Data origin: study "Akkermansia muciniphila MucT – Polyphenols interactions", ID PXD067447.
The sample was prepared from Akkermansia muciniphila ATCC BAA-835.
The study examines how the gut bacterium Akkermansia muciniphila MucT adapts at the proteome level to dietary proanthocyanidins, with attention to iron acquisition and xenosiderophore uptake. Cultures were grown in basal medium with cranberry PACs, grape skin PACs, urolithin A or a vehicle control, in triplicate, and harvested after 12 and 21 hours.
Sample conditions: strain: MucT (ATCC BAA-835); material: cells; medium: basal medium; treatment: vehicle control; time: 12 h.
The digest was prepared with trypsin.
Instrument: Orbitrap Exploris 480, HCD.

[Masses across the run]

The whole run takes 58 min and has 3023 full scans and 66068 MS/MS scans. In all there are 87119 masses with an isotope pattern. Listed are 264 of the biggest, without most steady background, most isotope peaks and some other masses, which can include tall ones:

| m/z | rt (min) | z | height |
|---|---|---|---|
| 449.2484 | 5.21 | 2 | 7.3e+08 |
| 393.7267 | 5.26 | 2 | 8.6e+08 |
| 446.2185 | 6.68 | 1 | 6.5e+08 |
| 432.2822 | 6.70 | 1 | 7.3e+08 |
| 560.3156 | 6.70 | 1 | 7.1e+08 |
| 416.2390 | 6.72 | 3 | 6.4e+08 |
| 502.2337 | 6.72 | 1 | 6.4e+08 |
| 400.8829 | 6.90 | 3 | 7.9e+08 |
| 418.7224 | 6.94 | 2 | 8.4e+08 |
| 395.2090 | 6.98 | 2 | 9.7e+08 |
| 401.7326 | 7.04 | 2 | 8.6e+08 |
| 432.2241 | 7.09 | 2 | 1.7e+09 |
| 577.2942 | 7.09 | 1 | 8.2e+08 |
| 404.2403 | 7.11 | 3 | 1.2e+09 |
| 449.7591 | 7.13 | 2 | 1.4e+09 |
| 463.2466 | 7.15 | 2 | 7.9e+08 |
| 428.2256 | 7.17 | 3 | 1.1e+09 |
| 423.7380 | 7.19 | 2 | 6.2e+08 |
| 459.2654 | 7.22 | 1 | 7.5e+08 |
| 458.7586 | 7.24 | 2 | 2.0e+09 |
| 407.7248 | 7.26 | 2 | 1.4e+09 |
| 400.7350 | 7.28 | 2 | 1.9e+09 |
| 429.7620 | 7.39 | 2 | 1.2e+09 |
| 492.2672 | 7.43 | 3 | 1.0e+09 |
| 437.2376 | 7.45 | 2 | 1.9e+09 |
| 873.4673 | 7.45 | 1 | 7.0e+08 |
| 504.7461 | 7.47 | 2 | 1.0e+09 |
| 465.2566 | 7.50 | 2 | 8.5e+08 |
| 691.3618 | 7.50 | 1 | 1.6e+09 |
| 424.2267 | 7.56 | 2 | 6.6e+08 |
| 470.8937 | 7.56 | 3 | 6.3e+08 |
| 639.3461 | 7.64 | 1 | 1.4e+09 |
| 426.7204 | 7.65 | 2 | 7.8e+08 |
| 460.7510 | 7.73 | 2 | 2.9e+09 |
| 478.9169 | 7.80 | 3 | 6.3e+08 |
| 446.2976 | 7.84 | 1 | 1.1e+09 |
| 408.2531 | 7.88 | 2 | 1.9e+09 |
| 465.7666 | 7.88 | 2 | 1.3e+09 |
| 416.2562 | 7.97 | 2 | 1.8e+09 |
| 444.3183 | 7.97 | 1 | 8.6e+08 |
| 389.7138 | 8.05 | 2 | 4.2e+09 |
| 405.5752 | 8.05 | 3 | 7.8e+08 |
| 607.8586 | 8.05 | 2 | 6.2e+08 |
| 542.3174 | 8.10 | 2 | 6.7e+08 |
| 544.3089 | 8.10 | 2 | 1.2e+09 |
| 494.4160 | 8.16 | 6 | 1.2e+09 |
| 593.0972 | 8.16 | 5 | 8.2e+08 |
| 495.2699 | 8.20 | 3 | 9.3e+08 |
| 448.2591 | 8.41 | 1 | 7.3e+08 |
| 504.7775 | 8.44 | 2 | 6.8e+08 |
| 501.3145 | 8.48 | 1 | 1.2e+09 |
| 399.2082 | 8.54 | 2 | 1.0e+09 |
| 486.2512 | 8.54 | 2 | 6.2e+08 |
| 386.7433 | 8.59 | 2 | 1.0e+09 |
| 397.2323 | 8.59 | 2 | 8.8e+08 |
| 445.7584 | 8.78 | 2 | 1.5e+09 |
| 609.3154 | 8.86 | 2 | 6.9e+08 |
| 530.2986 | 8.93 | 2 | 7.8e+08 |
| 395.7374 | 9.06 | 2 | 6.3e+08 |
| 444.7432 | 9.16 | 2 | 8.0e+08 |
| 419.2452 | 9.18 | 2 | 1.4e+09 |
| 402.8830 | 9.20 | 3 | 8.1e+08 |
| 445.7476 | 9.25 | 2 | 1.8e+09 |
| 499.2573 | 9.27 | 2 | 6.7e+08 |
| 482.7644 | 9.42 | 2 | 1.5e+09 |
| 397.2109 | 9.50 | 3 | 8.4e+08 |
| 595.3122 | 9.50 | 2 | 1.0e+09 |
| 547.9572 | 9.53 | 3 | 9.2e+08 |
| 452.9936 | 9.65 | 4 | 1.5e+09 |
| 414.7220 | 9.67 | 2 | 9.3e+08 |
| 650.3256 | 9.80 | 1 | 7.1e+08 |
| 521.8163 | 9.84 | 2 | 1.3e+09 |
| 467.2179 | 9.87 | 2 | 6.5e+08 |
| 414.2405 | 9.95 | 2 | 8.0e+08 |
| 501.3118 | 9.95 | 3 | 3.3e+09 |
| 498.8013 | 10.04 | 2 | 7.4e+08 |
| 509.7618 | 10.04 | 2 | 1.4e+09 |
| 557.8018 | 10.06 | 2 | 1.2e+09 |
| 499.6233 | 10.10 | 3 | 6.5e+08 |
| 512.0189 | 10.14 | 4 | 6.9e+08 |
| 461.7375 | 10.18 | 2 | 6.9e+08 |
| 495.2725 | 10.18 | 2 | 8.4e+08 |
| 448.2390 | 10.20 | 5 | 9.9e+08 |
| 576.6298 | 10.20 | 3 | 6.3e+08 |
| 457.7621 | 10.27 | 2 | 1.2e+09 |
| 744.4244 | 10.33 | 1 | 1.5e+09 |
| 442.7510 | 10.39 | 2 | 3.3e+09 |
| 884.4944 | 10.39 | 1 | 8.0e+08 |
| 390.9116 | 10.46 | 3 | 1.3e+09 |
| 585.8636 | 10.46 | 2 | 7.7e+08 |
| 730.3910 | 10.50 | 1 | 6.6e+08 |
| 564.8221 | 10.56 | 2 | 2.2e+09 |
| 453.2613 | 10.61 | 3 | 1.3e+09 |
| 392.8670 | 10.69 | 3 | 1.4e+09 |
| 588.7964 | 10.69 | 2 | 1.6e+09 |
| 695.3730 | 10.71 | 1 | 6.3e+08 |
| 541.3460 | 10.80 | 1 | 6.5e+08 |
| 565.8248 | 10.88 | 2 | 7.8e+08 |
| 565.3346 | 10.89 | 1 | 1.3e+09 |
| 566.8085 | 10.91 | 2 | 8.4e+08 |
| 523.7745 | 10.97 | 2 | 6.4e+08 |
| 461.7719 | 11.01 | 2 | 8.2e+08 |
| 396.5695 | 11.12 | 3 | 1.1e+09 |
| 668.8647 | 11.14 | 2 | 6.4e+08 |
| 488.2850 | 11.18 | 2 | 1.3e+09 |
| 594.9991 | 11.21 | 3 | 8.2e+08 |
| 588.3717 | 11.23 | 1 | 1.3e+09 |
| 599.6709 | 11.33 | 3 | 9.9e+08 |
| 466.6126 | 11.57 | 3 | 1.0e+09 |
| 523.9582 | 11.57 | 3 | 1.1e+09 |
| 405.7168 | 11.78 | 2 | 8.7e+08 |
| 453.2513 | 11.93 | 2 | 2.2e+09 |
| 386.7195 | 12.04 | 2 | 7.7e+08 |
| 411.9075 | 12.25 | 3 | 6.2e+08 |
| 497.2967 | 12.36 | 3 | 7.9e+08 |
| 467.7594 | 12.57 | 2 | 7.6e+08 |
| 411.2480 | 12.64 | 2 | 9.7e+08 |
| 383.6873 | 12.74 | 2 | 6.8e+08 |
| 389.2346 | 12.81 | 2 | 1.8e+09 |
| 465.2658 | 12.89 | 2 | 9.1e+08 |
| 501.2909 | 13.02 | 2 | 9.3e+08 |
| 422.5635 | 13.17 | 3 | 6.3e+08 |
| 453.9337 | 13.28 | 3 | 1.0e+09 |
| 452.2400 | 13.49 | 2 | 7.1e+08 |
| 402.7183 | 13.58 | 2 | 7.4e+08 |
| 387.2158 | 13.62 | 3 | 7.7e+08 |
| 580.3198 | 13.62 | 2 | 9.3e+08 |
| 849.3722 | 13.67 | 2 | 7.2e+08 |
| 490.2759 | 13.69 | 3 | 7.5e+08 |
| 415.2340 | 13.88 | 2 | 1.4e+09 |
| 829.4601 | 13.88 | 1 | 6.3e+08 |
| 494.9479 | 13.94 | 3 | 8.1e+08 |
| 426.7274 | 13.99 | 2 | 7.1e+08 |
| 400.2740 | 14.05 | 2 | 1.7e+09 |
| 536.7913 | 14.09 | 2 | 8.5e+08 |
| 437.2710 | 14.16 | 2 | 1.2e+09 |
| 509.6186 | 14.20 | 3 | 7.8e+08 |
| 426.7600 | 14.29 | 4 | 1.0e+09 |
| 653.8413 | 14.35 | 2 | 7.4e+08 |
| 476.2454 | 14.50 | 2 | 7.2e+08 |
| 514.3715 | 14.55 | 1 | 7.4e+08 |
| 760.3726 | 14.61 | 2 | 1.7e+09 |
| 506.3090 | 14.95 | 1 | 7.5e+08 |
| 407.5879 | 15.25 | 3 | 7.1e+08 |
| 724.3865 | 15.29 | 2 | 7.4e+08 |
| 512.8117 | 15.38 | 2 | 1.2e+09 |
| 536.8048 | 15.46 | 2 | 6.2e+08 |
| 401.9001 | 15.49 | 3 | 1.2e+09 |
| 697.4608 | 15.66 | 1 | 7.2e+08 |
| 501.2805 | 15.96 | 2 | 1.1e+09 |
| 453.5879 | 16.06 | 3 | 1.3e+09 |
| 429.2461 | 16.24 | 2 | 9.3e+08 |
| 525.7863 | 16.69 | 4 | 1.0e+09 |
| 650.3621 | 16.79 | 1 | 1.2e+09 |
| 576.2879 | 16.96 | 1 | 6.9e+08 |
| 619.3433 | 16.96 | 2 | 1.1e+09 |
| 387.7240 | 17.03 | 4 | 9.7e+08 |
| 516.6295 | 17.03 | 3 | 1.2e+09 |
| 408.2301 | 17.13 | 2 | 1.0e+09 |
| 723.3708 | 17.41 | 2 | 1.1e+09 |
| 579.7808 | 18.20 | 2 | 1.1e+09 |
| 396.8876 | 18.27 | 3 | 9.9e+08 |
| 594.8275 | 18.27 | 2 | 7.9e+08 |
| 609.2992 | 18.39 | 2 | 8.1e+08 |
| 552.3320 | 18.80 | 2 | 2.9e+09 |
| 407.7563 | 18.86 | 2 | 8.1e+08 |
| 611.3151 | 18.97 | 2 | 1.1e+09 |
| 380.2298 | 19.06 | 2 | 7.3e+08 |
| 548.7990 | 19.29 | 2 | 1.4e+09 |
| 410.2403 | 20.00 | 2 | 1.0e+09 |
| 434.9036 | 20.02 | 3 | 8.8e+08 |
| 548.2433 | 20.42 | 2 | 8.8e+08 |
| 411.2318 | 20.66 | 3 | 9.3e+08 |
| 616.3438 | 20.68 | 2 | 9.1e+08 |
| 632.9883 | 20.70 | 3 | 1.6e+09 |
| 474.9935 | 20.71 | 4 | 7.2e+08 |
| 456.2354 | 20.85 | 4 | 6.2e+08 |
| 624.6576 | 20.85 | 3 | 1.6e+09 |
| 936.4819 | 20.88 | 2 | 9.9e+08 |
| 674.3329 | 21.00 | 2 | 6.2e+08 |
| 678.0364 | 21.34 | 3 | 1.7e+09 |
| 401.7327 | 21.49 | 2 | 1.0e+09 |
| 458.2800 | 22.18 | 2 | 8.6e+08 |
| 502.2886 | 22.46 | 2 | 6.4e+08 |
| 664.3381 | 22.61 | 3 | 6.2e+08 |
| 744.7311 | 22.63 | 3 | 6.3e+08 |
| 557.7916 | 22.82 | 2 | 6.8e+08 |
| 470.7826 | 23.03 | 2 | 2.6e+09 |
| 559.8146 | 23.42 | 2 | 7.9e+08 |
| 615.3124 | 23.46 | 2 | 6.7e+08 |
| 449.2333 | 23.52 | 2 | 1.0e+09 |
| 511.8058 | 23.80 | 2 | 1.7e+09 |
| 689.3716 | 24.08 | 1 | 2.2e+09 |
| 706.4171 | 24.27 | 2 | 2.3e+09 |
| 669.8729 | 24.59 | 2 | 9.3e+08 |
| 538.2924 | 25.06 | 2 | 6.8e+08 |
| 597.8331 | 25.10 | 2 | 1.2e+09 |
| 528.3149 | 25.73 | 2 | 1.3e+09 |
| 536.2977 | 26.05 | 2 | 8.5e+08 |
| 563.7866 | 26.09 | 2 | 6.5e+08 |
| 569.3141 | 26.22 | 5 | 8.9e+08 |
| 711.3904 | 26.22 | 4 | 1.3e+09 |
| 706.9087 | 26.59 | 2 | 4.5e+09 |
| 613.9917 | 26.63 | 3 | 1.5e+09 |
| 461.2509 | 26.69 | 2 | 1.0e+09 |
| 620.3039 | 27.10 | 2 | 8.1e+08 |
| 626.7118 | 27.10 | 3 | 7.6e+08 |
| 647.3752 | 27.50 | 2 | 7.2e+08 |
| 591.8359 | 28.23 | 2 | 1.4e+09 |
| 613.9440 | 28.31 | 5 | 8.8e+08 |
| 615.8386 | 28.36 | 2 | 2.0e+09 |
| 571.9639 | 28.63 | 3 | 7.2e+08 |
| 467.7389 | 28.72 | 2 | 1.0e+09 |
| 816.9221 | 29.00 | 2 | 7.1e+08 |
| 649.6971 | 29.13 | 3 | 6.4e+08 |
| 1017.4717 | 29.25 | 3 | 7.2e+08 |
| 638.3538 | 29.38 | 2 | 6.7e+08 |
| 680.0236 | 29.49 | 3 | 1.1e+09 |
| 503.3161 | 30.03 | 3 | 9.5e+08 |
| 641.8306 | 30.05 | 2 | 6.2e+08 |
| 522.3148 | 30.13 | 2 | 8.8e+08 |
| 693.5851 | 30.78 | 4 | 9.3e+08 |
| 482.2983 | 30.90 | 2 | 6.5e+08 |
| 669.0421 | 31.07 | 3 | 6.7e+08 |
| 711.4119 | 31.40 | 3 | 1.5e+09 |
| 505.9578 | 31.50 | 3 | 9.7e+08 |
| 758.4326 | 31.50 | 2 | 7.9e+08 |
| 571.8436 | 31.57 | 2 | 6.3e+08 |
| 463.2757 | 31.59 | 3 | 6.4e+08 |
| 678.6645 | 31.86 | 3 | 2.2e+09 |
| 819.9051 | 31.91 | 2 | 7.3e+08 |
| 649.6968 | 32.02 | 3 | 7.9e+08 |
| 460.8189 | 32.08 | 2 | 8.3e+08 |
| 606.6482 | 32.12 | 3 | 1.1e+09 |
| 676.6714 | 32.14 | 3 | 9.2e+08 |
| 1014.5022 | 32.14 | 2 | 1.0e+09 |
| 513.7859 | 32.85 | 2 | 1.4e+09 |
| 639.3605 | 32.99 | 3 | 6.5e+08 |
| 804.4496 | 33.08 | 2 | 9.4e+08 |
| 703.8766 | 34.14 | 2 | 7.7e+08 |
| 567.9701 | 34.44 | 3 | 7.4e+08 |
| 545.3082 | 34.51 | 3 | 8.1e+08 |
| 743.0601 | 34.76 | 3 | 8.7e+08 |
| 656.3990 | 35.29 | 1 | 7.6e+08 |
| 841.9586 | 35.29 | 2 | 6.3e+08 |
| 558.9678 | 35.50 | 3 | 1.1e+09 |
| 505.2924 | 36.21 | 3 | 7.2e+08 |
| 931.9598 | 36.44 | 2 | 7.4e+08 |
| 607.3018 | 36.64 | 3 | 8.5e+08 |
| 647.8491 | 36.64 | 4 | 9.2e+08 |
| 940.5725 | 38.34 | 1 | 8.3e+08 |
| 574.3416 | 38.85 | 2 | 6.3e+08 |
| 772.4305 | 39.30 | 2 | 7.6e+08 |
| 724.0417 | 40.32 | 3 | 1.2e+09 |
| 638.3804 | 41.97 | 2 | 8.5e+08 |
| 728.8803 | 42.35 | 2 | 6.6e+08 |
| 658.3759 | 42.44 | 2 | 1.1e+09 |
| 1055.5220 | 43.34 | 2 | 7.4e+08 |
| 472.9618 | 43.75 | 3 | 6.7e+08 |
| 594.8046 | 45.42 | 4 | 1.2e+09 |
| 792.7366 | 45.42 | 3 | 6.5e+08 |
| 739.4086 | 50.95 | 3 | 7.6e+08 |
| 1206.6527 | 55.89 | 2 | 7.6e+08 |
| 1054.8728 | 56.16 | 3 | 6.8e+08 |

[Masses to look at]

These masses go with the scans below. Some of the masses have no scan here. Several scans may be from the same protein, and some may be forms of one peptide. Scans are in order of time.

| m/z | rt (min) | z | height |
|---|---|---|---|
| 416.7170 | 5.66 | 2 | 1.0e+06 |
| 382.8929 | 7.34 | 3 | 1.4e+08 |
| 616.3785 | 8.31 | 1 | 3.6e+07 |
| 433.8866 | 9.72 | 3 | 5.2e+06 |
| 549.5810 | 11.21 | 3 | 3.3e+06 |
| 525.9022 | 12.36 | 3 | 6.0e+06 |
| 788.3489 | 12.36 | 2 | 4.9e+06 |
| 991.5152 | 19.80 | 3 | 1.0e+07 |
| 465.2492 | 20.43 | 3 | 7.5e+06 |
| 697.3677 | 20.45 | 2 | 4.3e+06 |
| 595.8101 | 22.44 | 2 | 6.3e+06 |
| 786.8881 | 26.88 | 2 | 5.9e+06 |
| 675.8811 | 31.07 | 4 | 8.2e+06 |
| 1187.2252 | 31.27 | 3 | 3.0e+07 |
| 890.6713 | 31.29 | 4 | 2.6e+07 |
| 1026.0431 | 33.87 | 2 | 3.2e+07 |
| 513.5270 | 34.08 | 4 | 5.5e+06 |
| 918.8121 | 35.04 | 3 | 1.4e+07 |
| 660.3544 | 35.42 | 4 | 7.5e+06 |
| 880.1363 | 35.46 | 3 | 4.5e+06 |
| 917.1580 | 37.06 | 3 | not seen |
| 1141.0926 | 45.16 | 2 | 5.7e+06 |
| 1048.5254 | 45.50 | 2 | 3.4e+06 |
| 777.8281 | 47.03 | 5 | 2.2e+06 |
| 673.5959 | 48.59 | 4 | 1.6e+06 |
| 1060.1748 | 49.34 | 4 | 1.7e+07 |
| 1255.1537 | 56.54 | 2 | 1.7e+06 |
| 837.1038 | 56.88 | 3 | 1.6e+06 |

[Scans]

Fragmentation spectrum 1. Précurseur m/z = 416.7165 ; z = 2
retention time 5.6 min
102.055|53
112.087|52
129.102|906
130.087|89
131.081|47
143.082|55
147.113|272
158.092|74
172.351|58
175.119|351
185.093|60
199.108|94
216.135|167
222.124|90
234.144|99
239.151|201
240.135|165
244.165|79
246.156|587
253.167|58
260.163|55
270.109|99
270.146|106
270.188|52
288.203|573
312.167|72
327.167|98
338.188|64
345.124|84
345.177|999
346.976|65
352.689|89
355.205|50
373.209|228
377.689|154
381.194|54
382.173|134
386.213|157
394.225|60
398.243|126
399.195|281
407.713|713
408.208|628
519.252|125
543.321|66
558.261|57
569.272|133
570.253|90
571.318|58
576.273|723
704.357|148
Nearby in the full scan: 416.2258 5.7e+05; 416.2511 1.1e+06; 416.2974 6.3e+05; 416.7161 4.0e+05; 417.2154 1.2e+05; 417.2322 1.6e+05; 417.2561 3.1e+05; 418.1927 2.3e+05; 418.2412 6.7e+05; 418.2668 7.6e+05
Interpretation: unassigned

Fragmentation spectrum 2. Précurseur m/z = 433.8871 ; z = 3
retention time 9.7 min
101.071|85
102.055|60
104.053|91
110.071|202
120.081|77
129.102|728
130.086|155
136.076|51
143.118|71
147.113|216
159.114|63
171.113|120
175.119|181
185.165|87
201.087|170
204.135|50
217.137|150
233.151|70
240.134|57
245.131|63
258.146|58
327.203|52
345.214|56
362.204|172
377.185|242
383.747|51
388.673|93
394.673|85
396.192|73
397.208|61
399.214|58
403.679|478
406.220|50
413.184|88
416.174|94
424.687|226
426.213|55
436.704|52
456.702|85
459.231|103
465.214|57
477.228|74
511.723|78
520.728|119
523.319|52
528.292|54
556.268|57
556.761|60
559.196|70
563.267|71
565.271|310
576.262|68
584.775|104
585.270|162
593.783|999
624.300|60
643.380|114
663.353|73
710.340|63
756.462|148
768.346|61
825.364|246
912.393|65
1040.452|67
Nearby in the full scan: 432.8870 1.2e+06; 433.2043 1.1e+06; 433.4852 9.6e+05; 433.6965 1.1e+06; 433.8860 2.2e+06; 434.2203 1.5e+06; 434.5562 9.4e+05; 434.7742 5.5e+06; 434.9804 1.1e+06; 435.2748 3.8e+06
Interpretation: IGPDRHFDSQK
ID confidence: 99%
Not ruled out: none found
Protein: Miro domain protein (Amuc_1762, B2UMM4)
Fragment ions: {"y1": 147.113, "y3": 362.204, "y4": 477.228, "y5": 624.300, "y7^2": 459.231, "y9^2": 565.271, "y9^3": 377.185, "y10^2": 593.783, "y10^3": 396.192, "b2": 171.113, "y1-H2O": 129.102, "y1-NH3": 130.086, "y2-NH3": 258.146, "y9-H2O^2": 556.268, "y9-NH3^2": 556.761, "y10-H2O^2": 584.775, "y10-NH3^2": 585.270, "a2": 143.118, "int. GPDR": 426.213, "int. PDRHFD": 768.346, "Q immonium": 101.071, "H immonium": 110.071, "F immonium": 120.081}

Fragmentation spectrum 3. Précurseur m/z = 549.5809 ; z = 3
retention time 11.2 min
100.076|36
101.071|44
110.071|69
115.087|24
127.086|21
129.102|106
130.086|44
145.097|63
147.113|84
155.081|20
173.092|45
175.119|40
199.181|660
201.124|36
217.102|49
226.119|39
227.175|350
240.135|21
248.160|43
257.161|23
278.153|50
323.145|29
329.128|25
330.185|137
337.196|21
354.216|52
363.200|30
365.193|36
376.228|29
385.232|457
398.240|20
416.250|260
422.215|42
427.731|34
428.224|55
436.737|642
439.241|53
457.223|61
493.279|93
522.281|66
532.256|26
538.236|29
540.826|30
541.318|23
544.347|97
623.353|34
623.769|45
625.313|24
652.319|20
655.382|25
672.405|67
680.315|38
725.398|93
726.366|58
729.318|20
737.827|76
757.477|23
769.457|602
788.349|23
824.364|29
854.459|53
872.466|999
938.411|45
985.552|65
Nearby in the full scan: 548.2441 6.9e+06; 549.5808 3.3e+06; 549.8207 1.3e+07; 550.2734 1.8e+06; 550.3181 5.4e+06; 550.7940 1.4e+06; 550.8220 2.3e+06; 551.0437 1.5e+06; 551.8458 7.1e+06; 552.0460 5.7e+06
Interpretation: ATDINGHNGDC[Propionamide]TVMK
ID confidence: 40%
Not ruled out: none found
Protein: Aspartyl protease (Amuc_0473, B2UNU1), if the peptide is right
Fragment ions: {"y1": 147.113, "y2": 278.153, "y5": 652.319, "y7": 824.364, "y8": 938.411, "y9^2": 538.236, "y11^2": 623.769, "y12^2": 680.315, "y13^2": 737.827, "y14^2": 788.349, "b2": 173.092, "y1-H2O": 129.102, "y1-NH3": 130.086, "y13-NH3^2": 729.318, "b2-H2O": 155.081, "a2": 145.097, "H immonium": 110.071}

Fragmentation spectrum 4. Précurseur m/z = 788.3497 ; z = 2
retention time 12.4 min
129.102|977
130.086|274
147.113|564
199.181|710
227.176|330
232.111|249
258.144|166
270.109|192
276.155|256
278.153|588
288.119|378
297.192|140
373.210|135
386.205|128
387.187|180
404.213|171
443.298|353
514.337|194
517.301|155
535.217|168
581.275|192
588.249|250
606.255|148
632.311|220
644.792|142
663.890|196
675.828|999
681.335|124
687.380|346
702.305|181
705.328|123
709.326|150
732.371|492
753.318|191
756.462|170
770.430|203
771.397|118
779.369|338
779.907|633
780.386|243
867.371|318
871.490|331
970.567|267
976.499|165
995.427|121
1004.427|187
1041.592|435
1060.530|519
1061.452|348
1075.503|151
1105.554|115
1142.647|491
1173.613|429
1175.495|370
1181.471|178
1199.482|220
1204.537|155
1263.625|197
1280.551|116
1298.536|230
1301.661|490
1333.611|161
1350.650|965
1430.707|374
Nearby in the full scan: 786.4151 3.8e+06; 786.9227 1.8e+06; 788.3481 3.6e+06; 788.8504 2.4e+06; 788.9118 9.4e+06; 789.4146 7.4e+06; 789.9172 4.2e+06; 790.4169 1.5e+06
Interpretation: ATDINGHNGDCTVMK
ID confidence: 99%
Not ruled out: none found
Protein: Aspartyl protease (Amuc_0473, B2UNU1)
Fragment ions: {"y1": 147.113, "y2": 278.153, "y5": 581.275, "y8": 867.371, "y9": 1004.427, "y10": 1061.452, "y11": 1175.495, "y11^2": 588.249, "y12^2": 644.792, "y13^2": 702.305, "b3": 288.119, "b7": 709.326, "b12": 1199.482, "b13": 1298.536, "y1-H2O": 129.102, "y1-NH3": 130.086, "b3-H2O": 270.109, "b12-H2O": 1181.471, "a7": 681.335}

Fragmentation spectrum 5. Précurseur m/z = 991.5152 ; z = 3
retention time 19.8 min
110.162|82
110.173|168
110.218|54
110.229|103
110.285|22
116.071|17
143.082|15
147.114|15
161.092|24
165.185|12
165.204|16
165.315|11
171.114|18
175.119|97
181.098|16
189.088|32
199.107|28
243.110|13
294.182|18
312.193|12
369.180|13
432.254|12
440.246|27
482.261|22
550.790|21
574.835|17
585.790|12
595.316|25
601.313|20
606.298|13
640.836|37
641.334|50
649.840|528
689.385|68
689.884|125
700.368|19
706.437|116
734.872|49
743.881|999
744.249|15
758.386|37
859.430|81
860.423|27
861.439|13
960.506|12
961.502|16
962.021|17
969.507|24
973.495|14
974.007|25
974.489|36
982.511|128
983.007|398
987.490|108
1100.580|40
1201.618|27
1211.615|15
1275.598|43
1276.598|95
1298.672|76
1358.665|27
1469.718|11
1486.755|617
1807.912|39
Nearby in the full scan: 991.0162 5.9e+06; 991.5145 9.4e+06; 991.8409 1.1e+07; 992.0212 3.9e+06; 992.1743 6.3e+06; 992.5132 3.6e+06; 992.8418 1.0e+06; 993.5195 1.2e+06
Interpretation: unidentified

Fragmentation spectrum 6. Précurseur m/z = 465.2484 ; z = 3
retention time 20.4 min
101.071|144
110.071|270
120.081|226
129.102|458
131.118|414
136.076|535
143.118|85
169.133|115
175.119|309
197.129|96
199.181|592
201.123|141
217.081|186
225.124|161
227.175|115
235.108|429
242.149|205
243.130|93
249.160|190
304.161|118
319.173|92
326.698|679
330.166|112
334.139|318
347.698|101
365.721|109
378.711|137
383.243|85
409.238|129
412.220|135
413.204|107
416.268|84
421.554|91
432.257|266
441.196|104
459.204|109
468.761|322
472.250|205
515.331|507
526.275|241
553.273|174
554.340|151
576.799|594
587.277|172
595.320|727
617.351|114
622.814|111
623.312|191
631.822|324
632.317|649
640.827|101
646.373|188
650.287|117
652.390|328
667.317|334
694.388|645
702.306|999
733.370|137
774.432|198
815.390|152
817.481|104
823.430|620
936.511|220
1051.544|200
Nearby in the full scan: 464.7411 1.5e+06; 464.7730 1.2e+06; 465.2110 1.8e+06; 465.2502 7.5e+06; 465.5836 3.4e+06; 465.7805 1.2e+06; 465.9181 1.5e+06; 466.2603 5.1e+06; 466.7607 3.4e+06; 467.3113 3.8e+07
Interpretation: LQTDLEVYKER
ID confidence: 99%
Not ruled out: none found
Protein: Miro domain protein (Amuc_1762, B2UMM4)
Fragment ions: {"y1": 175.119, "y2": 304.161, "y3": 432.257, "y4": 595.320, "y5": 694.388, "y5^2": 347.698, "y6": 823.430, "y6^2": 412.220, "y7": 936.511, "y7^2": 468.761, "y8": 1051.544, "y8^2": 526.275, "y9^2": 576.799, "y10^2": 640.827, "b2": 242.149, "y10-H2O^2": 631.822, "y10-NH3^2": 632.317, "b2-NH3": 225.124, "b4-NH3": 441.196, "int. TD": 217.081, "int. TDL": 330.166, "Q immonium": 101.071, "Y immonium": 136.076}

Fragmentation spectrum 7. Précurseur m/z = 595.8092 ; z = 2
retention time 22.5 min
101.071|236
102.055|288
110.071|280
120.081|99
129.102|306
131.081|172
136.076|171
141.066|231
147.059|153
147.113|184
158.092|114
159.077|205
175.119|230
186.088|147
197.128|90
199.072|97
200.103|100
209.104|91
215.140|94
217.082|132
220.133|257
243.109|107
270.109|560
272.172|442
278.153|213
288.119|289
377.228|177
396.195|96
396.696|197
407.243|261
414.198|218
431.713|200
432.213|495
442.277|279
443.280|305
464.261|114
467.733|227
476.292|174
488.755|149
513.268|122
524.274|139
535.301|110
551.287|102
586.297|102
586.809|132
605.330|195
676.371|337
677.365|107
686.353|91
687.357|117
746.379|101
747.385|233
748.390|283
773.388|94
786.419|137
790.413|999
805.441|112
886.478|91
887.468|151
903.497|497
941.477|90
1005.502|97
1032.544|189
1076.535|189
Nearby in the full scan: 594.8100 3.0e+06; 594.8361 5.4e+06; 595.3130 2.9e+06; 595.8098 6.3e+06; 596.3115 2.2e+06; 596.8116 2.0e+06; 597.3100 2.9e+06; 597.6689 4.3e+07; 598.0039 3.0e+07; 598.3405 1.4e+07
Interpretation: ASEINAEVVMK
ID confidence: 99%
Not ruled out: none found
Protein: Uridylate kinase (pyrH, B2UKM0)
Fragment ions: {"y1": 147.113, "y2": 278.153, "y4": 476.292, "y5": 605.330, "y6": 676.371, "y7": 790.413, "y8": 903.497, "y9": 1032.544, "b2": 159.077, "b3": 288.119, "y1-H2O": 129.102, "y7-NH3": 773.388, "y8-NH3": 886.478, "y10-H2O^2": 551.287, "b2-H2O": 141.066, "b3-H2O": 270.109, "a2": 131.081, "prec-H2O^2": 586.809, "int. NAEV": 414.198, "E immonium": 102.055}

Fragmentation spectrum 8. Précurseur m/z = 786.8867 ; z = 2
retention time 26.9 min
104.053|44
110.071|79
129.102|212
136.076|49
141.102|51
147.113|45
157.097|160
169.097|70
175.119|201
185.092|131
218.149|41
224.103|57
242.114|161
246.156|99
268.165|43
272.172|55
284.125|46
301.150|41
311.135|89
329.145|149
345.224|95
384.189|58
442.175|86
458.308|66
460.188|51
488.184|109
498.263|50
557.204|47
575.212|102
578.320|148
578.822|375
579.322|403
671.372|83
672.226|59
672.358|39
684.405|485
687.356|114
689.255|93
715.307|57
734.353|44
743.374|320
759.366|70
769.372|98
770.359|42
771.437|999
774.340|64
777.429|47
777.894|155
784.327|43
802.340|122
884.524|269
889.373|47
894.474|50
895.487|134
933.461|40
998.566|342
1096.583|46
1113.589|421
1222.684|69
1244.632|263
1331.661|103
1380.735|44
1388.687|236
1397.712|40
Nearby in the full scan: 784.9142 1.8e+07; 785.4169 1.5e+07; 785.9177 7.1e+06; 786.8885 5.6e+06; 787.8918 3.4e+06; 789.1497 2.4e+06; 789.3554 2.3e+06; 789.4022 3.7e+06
Interpretation: SPGSMDNISPEIVAR
ID confidence: 99%
Not ruled out: none found
Protein: Uridylate kinase (pyrH, B2UKM0)
Fragment ions: {"y1": 175.119, "y2": 246.156, "y3": 345.224, "y4": 458.308, "y6": 684.405, "y7": 771.437, "y8": 884.524, "y9": 998.566, "y10": 1113.589, "y11": 1244.632, "y12": 1331.661, "y13": 1388.687, "y14^2": 743.374, "b2": 185.092, "b3": 242.114, "b4": 329.145, "b5": 460.188, "b6": 575.212, "b7": 689.255, "b8": 802.340, "b9": 889.373, "b3-H2O": 224.103, "b4-H2O": 311.135, "b5-H2O": 442.175, "b6-H2O": 557.204, "b7-NH3": 672.226, "b8-H2O": 784.327, "a2": 157.097, "a4": 301.150, "int. PGSMD": 488.184, "M immonium": 104.053}

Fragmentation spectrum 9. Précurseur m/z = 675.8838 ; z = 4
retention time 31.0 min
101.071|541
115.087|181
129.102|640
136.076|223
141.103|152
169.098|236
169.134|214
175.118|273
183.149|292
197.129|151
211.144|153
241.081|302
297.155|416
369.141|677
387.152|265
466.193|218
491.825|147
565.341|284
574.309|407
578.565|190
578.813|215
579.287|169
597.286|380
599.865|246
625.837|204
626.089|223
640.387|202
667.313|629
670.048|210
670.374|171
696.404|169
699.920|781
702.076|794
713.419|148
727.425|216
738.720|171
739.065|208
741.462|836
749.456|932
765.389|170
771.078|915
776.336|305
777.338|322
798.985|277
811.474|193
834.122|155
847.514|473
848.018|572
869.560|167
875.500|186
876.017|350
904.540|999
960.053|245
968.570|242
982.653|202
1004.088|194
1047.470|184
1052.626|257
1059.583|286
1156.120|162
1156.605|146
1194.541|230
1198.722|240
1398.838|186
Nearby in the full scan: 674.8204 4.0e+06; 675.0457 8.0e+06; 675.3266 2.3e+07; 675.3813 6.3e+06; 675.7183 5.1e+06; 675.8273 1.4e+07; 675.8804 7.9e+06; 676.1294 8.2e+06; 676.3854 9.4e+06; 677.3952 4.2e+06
Interpretation: EEQPLPAQGGPVVSITDLKPVKLER
ID confidence: 99%
Not ruled out: none found
Protein: Aspartyl protease (Amuc_0473, B2UNU1)
Fragment ions: {"y1": 175.118, "y6": 741.462, "y7": 869.560, "y8": 982.653, "y8^2": 491.825, "y10": 1198.722, "y10^2": 599.865, "y12": 1398.838, "y12^2": 699.920, "y13^2": 749.456, "y14^2": 798.985, "y15^2": 847.514, "y15^3": 565.341, "y16^2": 876.017, "y17^2": 904.540, "y18^2": 968.570, "y19^2": 1004.088, "y20^2": 1052.626, "y20^3": 702.076, "b3": 387.152, "b5": 597.286, "b7": 765.389, "y18-NH3^2": 960.053, "b2-H2O": 241.081, "b3-H2O": 369.141, "b4-H2O": 466.193, "b5-H2O": 579.287, "int. PA-CO": 141.103, "int. PA": 169.098, "int. PV-CO": 169.134, "int. PL-CO": 183.149, "int. PV": 197.129, "int. PL": 211.144, "int. PAQ": 297.155, "Q immonium": 101.071, "y15^2 13C": 848.018}

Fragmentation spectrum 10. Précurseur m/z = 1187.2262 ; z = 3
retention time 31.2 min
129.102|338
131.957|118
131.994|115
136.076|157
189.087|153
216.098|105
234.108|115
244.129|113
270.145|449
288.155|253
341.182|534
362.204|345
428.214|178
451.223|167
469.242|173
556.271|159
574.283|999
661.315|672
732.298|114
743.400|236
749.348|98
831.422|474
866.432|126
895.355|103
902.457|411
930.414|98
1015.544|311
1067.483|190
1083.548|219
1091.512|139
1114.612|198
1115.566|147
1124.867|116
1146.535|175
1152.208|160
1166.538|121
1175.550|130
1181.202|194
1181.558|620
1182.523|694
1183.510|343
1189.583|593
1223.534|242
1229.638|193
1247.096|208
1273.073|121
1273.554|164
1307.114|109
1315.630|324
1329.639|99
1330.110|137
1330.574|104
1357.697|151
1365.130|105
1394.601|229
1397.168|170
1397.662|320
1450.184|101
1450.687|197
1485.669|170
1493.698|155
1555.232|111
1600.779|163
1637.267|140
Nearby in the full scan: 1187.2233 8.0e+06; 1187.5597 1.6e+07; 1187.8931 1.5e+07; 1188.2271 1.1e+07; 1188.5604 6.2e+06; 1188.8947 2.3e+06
Interpretation: TSVYSTQYHDPDTGYIMDKQDVLAGLSPDKQS
ID confidence: 99%
Not ruled out: none found
Protein: Uncharacterized protein (Amuc_0536, B2UP04)
Fragment ions: {"y2": 234.108, "y3": 362.204, "y5": 574.283, "y6": 661.315, "y8": 831.422, "y9": 902.457, "y10": 1015.544, "y11": 1114.612, "y12": 1229.638, "y13": 1357.697, "y14^2": 743.400, "y16^2": 866.432, "y20^2": 1083.548, "y22^2": 1189.583, "y23^2": 1247.096, "y24^2": 1315.630, "y25^2": 1397.168, "y28^2": 1555.232, "y29^3": 1091.512, "b2": 189.087, "b3": 288.155, "b4": 451.223, "b8": 930.414, "b9": 1067.483, "b10": 1182.523, "b12": 1394.601, "b21^2": 1223.534, "b22^2": 1273.073, "b24^2": 1365.130, "b26^2": 1450.184, "b27^2": 1493.698, "y2-H2O": 216.098, "y5-H2O": 556.271, "y24-NH3^2": 1307.114, "b3-H2O": 270.145, "b7-H2O": 749.348, "prec-NH3^3": 1181.558, "int. DK": 244.129, "int. PDK": 341.182, "int. SPDK": 428.214, "int. PDKQ": 469.242, "Y immonium": 136.076, "y25^2 13C": 1397.662, "b26^2 13C": 1450.687}

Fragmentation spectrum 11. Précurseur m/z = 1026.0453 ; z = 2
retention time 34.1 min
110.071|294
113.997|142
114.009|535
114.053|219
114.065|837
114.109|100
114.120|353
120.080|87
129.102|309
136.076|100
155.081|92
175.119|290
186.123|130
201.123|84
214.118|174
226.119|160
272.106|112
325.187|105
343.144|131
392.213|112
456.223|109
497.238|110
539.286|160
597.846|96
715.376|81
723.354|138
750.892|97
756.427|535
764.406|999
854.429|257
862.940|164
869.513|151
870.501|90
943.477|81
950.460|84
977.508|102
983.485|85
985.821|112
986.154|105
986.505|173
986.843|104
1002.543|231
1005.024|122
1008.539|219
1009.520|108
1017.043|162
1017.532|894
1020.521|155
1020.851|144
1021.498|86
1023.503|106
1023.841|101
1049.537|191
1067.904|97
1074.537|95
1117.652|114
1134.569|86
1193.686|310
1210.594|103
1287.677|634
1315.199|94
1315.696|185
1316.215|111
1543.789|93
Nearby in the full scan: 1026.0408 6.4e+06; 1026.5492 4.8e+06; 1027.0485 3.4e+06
Interpretation: NVIPHAVRDVADAAAAFSAR
ID confidence: 90%
Not ruled out: none found
Protein: Miro domain protein (Amuc_1762, B2UMM4)
Fragment ions: {"y1": 175.119, "y8": 764.406, "y10": 950.460, "y11": 1049.537, "y17^2": 862.940, "b2": 214.118, "b9": 1002.543, "b12": 1287.677, "b14^2": 715.376, "b15^2": 750.892, "y17-NH3^2": 854.429, "b8-H2O": 869.513, "b8-NH3": 870.501, "a2": 186.123, "prec-H2O^2": 1017.043, "prec-NH3^2": 1017.532, "H immonium": 110.071, "F immonium": 120.080}

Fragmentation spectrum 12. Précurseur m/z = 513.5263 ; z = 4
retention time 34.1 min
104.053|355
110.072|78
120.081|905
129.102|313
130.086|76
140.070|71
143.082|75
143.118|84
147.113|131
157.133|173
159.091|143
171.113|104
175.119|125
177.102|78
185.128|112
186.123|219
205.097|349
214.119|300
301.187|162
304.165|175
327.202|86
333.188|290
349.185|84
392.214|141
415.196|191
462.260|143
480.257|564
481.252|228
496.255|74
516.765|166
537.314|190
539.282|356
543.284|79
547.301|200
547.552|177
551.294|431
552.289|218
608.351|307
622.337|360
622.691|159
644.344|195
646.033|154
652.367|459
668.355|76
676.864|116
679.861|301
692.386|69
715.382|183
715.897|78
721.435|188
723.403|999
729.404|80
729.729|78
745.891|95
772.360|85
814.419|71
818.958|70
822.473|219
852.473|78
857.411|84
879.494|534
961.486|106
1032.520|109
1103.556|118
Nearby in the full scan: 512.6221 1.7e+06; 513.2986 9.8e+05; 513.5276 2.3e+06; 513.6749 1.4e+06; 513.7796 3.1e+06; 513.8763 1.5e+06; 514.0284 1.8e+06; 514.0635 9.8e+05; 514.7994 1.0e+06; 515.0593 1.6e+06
The same neutral mass as scan 11, in a different charge state and at about the same time. Recurring here: scan 11's b2, b14^2 and y1.
Interpretation: NVIPHAVRDVADAAAAFSAR
ID confidence: 99%
Not ruled out: none found
Protein: Miro domain protein (Amuc_1762, B2UMM4)
Fragment ions: {"y1": 175.119, "y3": 333.188, "y4": 480.257, "y5": 551.294, "y6": 622.337, "y15^2": 745.891, "y16^2": 814.419, "y16^3": 543.284, "b2": 214.119, "b3": 327.202, "b12^2": 644.344, "b13^2": 679.861, "b14^2": 715.382, "y11-NH3": 1032.520, "a2": 186.123, "H immonium": 110.072, "F immonium": 120.081}

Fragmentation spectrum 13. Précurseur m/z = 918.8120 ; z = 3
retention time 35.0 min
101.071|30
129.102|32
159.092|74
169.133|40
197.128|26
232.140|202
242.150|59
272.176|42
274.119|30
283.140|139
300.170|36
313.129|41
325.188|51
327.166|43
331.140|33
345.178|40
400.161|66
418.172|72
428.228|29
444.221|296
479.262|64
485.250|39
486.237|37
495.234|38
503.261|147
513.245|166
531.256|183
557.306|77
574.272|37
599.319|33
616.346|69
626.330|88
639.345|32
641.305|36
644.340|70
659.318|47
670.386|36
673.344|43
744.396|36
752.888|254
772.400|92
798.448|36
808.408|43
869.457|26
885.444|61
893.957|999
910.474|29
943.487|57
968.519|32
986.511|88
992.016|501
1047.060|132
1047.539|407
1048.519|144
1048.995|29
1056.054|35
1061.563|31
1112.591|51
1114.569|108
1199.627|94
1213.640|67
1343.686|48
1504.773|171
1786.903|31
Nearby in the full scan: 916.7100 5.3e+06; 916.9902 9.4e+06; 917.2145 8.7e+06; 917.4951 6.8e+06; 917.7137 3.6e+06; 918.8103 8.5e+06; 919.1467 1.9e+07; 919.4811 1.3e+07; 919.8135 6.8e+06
Interpretation: LSGSWIQPVPGQPGHVQGMQLLPDGR
ID confidence: 99%
Not ruled out: none found
Protein: Lipocalin-like domain-containing protein (Amuc_1202, B2URE2)
Fragment ions: {"y2": 232.140, "y4": 444.221, "y5": 557.306, "y6": 670.386, "y7": 798.448, "y9": 986.511, "y10": 1114.569, "y11": 1213.640, "y14": 1504.773, "y14^2": 752.888, "y17": 1786.903, "y17^2": 893.957, "y18^2": 943.487, "y19^2": 992.016, "y20^2": 1056.054, "y21^2": 1112.591, "b4": 345.178, "b5": 531.256, "b6": 644.340, "b7": 772.400, "b8": 869.457, "b9": 968.519, "y9-NH3^2": 485.250, "y15-NH3^2": 808.408, "y17-NH3^2": 885.444, "y20-NH3^2": 1047.539, "b4-H2O": 327.166, "b5-H2O": 513.245, "b6-H2O": 626.330, "a5": 503.261, "a6": 616.346, "int. PV-CO": 169.133, "int. PV": 197.128, "int. IQ": 242.150, "int. WI-CO": 272.176, "int. SW": 274.119, "int. PGQ": 283.140, "int. WI": 300.170, "int. GSW-H2O": 313.129, "int. QPV": 325.188, "int. GSW": 331.140, "int. SGSW": 418.172, "int. WIQ": 428.228, "int. PVPGQ": 479.262, "int. PGQPGH": 574.272, "Q immonium": 101.071, "W immonium": 159.092}

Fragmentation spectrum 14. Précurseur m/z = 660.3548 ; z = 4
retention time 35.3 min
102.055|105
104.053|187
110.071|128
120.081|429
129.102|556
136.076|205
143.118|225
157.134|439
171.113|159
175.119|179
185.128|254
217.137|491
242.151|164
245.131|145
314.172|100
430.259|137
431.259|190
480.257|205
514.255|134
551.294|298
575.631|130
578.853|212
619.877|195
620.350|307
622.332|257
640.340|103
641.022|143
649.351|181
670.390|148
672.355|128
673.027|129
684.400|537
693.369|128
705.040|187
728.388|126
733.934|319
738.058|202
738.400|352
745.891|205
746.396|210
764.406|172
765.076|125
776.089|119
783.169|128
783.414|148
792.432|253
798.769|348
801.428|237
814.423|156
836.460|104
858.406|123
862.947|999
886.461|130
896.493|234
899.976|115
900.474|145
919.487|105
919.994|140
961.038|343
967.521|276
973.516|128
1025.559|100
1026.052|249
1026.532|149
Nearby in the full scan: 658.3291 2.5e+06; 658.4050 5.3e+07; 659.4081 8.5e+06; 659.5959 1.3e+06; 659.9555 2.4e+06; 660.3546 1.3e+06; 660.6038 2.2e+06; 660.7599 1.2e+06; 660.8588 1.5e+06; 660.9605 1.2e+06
Relative to scan 12, the neutral mass is about 587.31 Da heavier. The peaks in common include scan 12's y1, y4, y5, y6, y15^2 and y16^2. Moved by the same mass, divided by the ion's charge: that scan's b2 to 801.428 (b8 here), b13^2 to 973.516 (b19^2 here).
Interpretation: MLTGGKNVIPHAVRDVADAAAAFSAR
ID confidence: 99%
Not ruled out: none found
Protein: Miro domain protein (Amuc_1762, B2UMM4)
Fragment ions: {"y1": 175.119, "y4": 480.257, "y5": 551.294, "y6": 622.332, "y7": 693.369, "y8": 764.406, "y15^2": 745.891, "y16^2": 814.423, "y17^2": 862.947, "y17^3": 575.631, "y18^2": 919.487, "y20^2": 1026.052, "y23^3": 765.076, "y24^3": 798.769, "y25^3": 836.460, "b2": 245.131, "b8": 801.428, "b19^2": 973.516, "b19^3": 649.351, "b20^3": 673.027, "y8-H2O": 746.396, "b8-H2O": 783.414, "b9-H2O": 896.493, "a2": 217.137, "int. AV-CO": 143.118, "int. AV": 171.113, "M immonium": 104.053, "H immonium": 110.071, "F immonium": 120.081, "y18^2 13C": 919.994}

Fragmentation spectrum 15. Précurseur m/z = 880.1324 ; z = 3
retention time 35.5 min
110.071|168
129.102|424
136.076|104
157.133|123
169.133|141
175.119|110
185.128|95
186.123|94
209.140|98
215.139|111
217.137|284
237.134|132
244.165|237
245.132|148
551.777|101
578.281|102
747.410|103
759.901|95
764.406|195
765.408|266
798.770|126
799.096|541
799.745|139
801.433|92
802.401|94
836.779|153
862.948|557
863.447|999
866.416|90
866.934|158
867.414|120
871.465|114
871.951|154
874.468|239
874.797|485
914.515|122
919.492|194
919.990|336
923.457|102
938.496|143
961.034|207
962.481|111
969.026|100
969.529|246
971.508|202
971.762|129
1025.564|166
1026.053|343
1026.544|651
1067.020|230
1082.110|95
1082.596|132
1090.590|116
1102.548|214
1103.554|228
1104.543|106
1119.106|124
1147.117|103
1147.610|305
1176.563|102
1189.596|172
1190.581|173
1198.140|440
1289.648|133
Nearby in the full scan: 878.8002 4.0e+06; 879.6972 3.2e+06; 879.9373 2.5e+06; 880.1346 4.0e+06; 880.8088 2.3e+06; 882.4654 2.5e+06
The same neutral mass as scan 14, in a different charge state and at about the same time. Recurring here: that scan's b2, b8, y1, y8, y17^2, y18^2 and y20^2.
Interpretation: MLTGGKNVIPHAVRDVADAAAAFSAR
ID confidence: 90%
Not ruled out: none found
Protein: Miro domain protein (Amuc_1762, B2UMM4)
Fragment ions: {"y1": 175.119, "y8": 764.406, "y17^2": 862.948, "y18^2": 919.492, "y19^2": 969.026, "y20^2": 1026.053, "y23^2": 1147.117, "b2": 245.132, "b8": 801.433, "b9": 914.515, "a2": 217.137, "prec-NH3^3": 874.468, "H immonium": 110.071, "y17^2 13C": 863.447, "prec-NH3^3 13C": 874.797, "y18^2 13C": 919.990}

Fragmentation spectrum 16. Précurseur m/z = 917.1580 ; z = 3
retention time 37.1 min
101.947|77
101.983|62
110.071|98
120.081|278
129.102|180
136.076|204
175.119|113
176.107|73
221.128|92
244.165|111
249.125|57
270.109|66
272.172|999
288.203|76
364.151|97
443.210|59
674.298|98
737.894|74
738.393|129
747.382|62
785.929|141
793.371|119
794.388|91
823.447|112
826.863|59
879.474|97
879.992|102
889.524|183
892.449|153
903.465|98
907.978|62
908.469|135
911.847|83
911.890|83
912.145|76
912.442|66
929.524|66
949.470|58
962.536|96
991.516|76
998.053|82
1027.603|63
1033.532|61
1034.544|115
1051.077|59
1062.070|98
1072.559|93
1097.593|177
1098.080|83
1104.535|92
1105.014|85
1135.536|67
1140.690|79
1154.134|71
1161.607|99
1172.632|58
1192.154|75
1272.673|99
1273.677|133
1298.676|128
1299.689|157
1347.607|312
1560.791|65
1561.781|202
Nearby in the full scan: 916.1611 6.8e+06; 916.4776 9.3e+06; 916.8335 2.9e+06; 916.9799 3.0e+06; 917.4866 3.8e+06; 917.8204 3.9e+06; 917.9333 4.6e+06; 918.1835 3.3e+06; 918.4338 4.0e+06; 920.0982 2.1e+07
Interpretation: IAEEIAQAHRAGVQ[Deamidated]IGLVVGGGNFWR
ID confidence: 80%
Not ruled out: none found
Protein: Uridylate kinase (pyrH, B2UKM0), if the peptide is right
Fragment ions: {"y1": 175.119, "y7": 793.371, "y8": 892.449, "y9": 991.516, "y11": 1161.607, "y18^2": 962.536, "y19^2": 998.053, "y20^2": 1062.070, "y21^2": 1097.593, "y22^2": 1154.134, "y25^3": 879.474, "b4": 443.210, "b14^2": 738.393, "b16^2": 823.447, "b17^2": 879.992, "b18^2": 929.524, "b11-H2O": 1172.632, "b15-H2O^2": 785.929, "H immonium": 110.071, "F immonium": 120.081}

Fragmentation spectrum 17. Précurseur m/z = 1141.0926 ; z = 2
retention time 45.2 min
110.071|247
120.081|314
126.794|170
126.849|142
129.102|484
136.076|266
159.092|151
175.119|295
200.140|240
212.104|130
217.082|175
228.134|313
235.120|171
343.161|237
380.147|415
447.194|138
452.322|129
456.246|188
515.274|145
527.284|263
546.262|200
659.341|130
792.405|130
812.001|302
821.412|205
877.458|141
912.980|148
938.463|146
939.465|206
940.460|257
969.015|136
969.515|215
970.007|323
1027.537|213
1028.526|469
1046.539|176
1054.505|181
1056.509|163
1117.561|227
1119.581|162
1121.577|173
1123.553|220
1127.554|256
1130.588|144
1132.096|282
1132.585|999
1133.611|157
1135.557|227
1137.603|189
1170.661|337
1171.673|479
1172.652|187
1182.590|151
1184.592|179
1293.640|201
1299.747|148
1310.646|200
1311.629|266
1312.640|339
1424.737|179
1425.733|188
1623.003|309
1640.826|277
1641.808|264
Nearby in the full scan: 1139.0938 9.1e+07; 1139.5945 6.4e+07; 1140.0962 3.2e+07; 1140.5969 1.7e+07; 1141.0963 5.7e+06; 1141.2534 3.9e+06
Interpretation: unidentified

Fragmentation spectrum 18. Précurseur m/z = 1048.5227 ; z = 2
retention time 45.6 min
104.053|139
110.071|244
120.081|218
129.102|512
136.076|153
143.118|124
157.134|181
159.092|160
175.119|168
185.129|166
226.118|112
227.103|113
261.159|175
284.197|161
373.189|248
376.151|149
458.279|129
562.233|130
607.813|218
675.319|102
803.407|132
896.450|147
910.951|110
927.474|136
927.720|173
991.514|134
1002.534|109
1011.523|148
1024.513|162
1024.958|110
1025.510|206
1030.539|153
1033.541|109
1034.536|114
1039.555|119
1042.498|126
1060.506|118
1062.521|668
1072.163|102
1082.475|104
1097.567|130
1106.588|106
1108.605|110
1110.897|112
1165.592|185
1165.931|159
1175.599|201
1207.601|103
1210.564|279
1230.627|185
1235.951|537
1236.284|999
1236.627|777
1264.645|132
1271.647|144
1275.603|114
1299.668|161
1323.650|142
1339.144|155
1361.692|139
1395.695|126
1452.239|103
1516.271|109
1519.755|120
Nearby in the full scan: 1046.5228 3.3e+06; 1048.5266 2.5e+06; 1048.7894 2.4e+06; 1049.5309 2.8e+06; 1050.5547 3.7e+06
Interpretation: unidentified

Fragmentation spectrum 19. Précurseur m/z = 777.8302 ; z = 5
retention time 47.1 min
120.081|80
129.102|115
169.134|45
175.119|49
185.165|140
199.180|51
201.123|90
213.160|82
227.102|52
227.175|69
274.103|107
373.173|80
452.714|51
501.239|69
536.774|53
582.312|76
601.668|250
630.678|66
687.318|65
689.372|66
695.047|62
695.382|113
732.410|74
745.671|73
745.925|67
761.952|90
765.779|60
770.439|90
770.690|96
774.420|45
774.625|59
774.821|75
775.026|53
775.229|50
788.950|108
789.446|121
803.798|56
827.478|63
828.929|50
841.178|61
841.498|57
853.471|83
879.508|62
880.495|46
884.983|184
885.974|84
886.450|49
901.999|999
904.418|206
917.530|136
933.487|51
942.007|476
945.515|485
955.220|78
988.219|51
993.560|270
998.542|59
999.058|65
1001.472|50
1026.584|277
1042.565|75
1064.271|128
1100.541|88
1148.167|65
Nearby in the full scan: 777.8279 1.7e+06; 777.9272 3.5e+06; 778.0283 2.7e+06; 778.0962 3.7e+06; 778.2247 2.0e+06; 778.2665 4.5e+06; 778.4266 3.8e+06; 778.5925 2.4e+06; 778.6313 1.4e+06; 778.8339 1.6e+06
Interpretation: ILLKLSGEALRSPGSMDNISPEIVARIAEEIAQAHR
ID confidence: 90%
Not ruled out: none found
Protein: Uridylate kinase (pyrH, B2UKM0)
Fragment ions: {"y1": 175.119, "y5": 582.312, "y13^2": 732.410, "y14^2": 788.950, "y15^2": 853.471, "y16^2": 901.999, "y16^3": 601.668, "y17^2": 945.515, "y17^3": 630.678, "b2": 227.175, "b15^2": 761.952, "b16^2": 827.478, "b17^2": 884.983, "b18^2": 942.007, "b19^2": 998.542, "b20^3": 695.047, "b18-NH3^2": 933.487, "a2": 199.180, "prec-NH3^5": 774.420, "int. IV-CO": 185.165, "int. LS": 201.123, "int. IV": 213.160, "int. PE": 227.102, "int. SGE": 274.103, "b20^3 13C": 695.382, "prec-NH3^5 13C": 774.625, "prec-NH3^5 13C2": 774.821, "prec-NH3^5 13C3": 775.026, "y14^2 13C": 789.446}

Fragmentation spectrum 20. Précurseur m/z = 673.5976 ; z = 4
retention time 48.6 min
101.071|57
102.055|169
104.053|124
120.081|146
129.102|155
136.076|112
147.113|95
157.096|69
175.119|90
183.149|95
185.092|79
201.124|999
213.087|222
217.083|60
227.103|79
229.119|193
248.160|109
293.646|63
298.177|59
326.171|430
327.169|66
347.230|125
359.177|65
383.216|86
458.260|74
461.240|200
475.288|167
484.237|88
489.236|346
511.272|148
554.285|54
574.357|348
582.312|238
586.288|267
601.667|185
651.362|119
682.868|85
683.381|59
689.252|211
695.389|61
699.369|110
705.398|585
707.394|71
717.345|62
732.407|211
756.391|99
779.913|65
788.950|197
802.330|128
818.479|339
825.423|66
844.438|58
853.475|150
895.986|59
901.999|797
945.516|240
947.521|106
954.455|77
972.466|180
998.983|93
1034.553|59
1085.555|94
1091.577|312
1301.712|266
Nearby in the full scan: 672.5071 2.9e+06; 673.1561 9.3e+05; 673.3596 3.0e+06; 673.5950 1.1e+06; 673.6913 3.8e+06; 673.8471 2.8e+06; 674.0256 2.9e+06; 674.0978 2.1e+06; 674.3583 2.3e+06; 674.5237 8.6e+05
Compared with scan 8, this peptide measures about 1118.60 Da heavier. The peaks in common include that scan's b2, b7, b8 and y1.
Interpretation: SPGSMDNISPEIVARIAEEIAQAHR
ID confidence: 99%
Not ruled out: none found
Protein: Uridylate kinase (pyrH, B2UKM0)
Fragment ions: {"y1": 175.119, "y3": 383.216, "y4": 511.272, "y5": 582.312, "y6": 695.389, "y12^2": 682.868, "y13^2": 732.407, "y14^2": 788.950, "y15^2": 853.475, "y16^2": 901.999, "y16^3": 601.667, "y17^2": 945.516, "b2": 185.092, "b7": 689.252, "b8": 802.330, "b19^2": 998.983, "b16-H2O^2": 825.423, "a2": 157.096, "int. ISP": 298.177, "Q immonium": 101.071, "E immonium": 102.055, "M immonium": 104.053}
Probably co-isolated: DIPDIYPIGSEIMVQVTK, 3+, precursor 673.36. Ions: y1 147.113, b2 229.119, y2 248.160, b3 326.171, y3 347.230, y4 475.288, b5 554.285, y5 574.357, y6 705.398, b6 717.345, y7 818.479, y8 947.521, y9 1034.553, y10 1091.577, y12 1301.712

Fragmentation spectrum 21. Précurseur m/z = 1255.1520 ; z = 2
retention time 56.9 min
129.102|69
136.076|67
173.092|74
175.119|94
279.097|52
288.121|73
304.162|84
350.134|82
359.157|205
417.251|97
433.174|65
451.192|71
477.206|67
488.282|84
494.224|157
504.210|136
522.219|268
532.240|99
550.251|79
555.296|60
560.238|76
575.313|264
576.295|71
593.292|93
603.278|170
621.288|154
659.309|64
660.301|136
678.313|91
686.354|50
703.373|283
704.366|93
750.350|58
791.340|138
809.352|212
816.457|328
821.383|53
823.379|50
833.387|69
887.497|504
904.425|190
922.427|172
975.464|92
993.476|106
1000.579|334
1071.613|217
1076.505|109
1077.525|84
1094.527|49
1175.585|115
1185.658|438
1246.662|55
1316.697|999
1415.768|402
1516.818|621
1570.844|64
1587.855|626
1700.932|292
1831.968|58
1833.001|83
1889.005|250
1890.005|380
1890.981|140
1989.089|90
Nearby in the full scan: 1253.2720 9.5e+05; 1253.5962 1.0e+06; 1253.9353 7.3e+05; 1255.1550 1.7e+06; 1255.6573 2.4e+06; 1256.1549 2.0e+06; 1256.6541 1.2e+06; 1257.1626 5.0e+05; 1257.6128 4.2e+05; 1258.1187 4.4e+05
Interpretation: ATADYVGMLATVMNALALQSALER
ID confidence: 99%
Not ruled out: none found
Protein: Uridylate kinase (pyrH, B2UKM0)
Fragment ions: {"y1": 175.119, "y2": 304.162, "y3": 417.251, "y4": 488.282, "y5": 575.313, "y6": 703.373, "y7": 816.457, "y8": 887.497, "y9": 1000.579, "y10": 1071.613, "y11": 1185.658, "y12": 1316.697, "y13": 1415.768, "y14": 1516.818, "y15": 1587.855, "y16": 1700.932, "y17": 1831.968, "y18": 1889.005, "b2": 173.092, "b4": 359.157, "b5": 522.219, "b6": 621.288, "b7": 678.313, "b8": 809.352, "b9": 922.427, "b10": 993.476, "b11": 1094.527, "y6-NH3": 686.354, "b5-H2O": 504.210, "b6-H2O": 603.278, "b7-H2O": 660.301, "b8-H2O": 791.340, "b9-H2O": 904.425, "b10-H2O": 975.464, "b11-H2O": 1076.505, "b12-H2O": 1175.585, "a5": 494.224, "a6": 593.292, "int. DY": 279.097, "int. TAD": 288.121, "int. ADY": 350.134, "Y immonium": 136.076, "y18 13C": 1890.005}

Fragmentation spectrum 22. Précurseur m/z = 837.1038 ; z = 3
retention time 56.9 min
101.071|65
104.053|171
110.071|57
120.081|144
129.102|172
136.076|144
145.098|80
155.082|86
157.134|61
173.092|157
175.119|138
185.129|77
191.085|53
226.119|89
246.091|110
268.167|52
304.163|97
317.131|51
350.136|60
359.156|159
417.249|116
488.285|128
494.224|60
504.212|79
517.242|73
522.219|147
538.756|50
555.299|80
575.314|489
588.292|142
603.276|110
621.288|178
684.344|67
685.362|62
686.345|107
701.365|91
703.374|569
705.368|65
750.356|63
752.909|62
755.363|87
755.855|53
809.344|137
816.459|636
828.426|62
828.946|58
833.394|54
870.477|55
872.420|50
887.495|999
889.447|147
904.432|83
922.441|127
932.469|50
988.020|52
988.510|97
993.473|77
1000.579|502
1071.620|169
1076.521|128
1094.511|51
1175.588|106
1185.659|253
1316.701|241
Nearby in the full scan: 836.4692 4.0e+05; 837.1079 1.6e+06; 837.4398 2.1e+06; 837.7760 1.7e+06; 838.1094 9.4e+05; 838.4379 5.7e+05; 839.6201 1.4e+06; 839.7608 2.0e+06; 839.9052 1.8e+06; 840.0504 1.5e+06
The same neutral mass as scan 21, in a different charge state and at about the same time. The peaks in common include scan 21's y5, y6, y7, y8, y9, y10, y11 and y12.
Interpretation: ATADYVGMLATVMNALALQSALER
ID confidence: 99%
Not ruled out: none found
Protein: Uridylate kinase (pyrH, B2UKM0)
Fragment ions: {"y1": 175.119, "y2": 304.163, "y3": 417.249, "y4": 488.285, "y5": 575.314, "y6": 703.374, "y7": 816.459, "y8": 887.495, "y9": 1000.579, "y10": 1071.620, "y11": 1185.659, "y12": 1316.701, "b2": 173.092, "b4": 359.156, "b5": 522.219, "b6": 621.288, "b8": 809.344, "b9": 922.441, "b10": 993.473, "b11": 1094.511, "y6-H2O": 685.362, "y6-NH3": 686.345, "y8-NH3": 870.477, "b2-H2O": 155.082, "b3-H2O": 226.119, "b5-H2O": 504.212, "b6-H2O": 603.276, "b9-H2O": 904.432, "b11-H2O": 1076.521, "b12-H2O": 1175.588, "a2": 145.098, "a5": 494.224, "int. LA-CO": 157.134, "int. LA": 185.129, "int. MN": 246.091, "int. MNA": 317.131, "int. ADY": 350.136, "Q immonium": 101.071, "M immonium": 104.053, "Y immonium": 136.076}

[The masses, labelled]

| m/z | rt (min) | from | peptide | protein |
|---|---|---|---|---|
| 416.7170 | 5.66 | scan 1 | unknown | - |
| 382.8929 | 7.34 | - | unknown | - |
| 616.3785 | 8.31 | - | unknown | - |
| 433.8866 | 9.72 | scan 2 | IGPDRHFDSQK | Miro domain protein (B2UMM4) |
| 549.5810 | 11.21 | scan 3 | ATDINGHNGDC[Propionamide]TVMK (only a guess) | Aspartyl protease (B2UNU1), if the peptide is right |
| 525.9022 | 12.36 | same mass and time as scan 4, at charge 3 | ATDINGHNGDCTVMK | Aspartyl protease (B2UNU1) |
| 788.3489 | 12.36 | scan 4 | ATDINGHNGDCTVMK | Aspartyl protease (B2UNU1) |
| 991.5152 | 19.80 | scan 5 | unknown | - |
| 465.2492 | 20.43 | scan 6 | LQTDLEVYKER | Miro domain protein (B2UMM4) |
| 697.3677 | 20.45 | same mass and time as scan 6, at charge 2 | LQTDLEVYKER | Miro domain protein (B2UMM4) |
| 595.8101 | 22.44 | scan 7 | ASEINAEVVMK | pyrH |
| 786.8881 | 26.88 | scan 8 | SPGSMDNISPEIVAR | pyrH |
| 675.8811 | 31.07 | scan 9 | EEQPLPAQGGPVVSITDLKPVKLER | Aspartyl protease (B2UNU1) |
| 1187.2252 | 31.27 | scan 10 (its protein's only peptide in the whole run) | TSVYSTQYHDPDTGYIMDKQDVLAGLSPDKQS | Uncharacterized protein (B2UP04) (rests on one peptide) |
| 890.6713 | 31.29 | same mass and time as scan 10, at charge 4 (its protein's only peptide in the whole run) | TSVYSTQYHDPDTGYIMDKQDVLAGLSPDKQS | Uncharacterized protein (B2UP04) (rests on one peptide) |
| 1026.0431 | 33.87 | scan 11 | NVIPHAVRDVADAAAAFSAR | Miro domain protein (B2UMM4) |
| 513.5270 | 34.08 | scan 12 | NVIPHAVRDVADAAAAFSAR | Miro domain protein (B2UMM4) |
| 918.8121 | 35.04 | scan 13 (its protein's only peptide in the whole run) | LSGSWIQPVPGQPGHVQGMQLLPDGR | Lipocalin-like domain-containing protein (B2URE2) (rests on one peptide) |
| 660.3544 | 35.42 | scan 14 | MLTGGKNVIPHAVRDVADAAAAFSAR | Miro domain protein (B2UMM4) |
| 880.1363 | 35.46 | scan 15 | MLTGGKNVIPHAVRDVADAAAAFSAR | Miro domain protein (B2UMM4) |
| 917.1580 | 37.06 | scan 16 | IAEEIAQAHRAGVQ[Deamidated]IGLVVGGGNFWR (uncertain) | pyrH, if the peptide is right |
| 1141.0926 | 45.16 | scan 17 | unknown | - |
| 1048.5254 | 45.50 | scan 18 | unknown | - |
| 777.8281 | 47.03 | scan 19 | ILLKLSGEALRSPGSMDNISPEIVARIAEEIAQAHR | pyrH |
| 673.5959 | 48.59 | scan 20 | SPGSMDNISPEIVARIAEEIAQAHR | pyrH |
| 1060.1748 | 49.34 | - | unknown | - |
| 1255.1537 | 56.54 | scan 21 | ATADYVGMLATVMNALALQSALER | pyrH |
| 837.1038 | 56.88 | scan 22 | ATADYVGMLATVMNALALQSALER | pyrH |

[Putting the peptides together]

- Scans 2, 6, 11, 12, 14 and 15: 4 peptides of Miro domain protein (Amuc_1762, B2UMM4). These scans cover residues 1-37 and 390-400 of its 555 residues.
- Scans 4 and 9: 2 peptides of Aspartyl protease (Amuc_0473, B2UNU1). These scans cover residues 25-49 and 236-250 of its 323 residues. Scan 3 may belong here too.
- Scans 7, 8, 19, 20, 21 and 22: 5 peptides of Uridylate kinase (pyrH, B2UKM0). These scans cover residues 12-47, 75-98 and 154-164 of its 241 residues. Scan 16 may belong here too.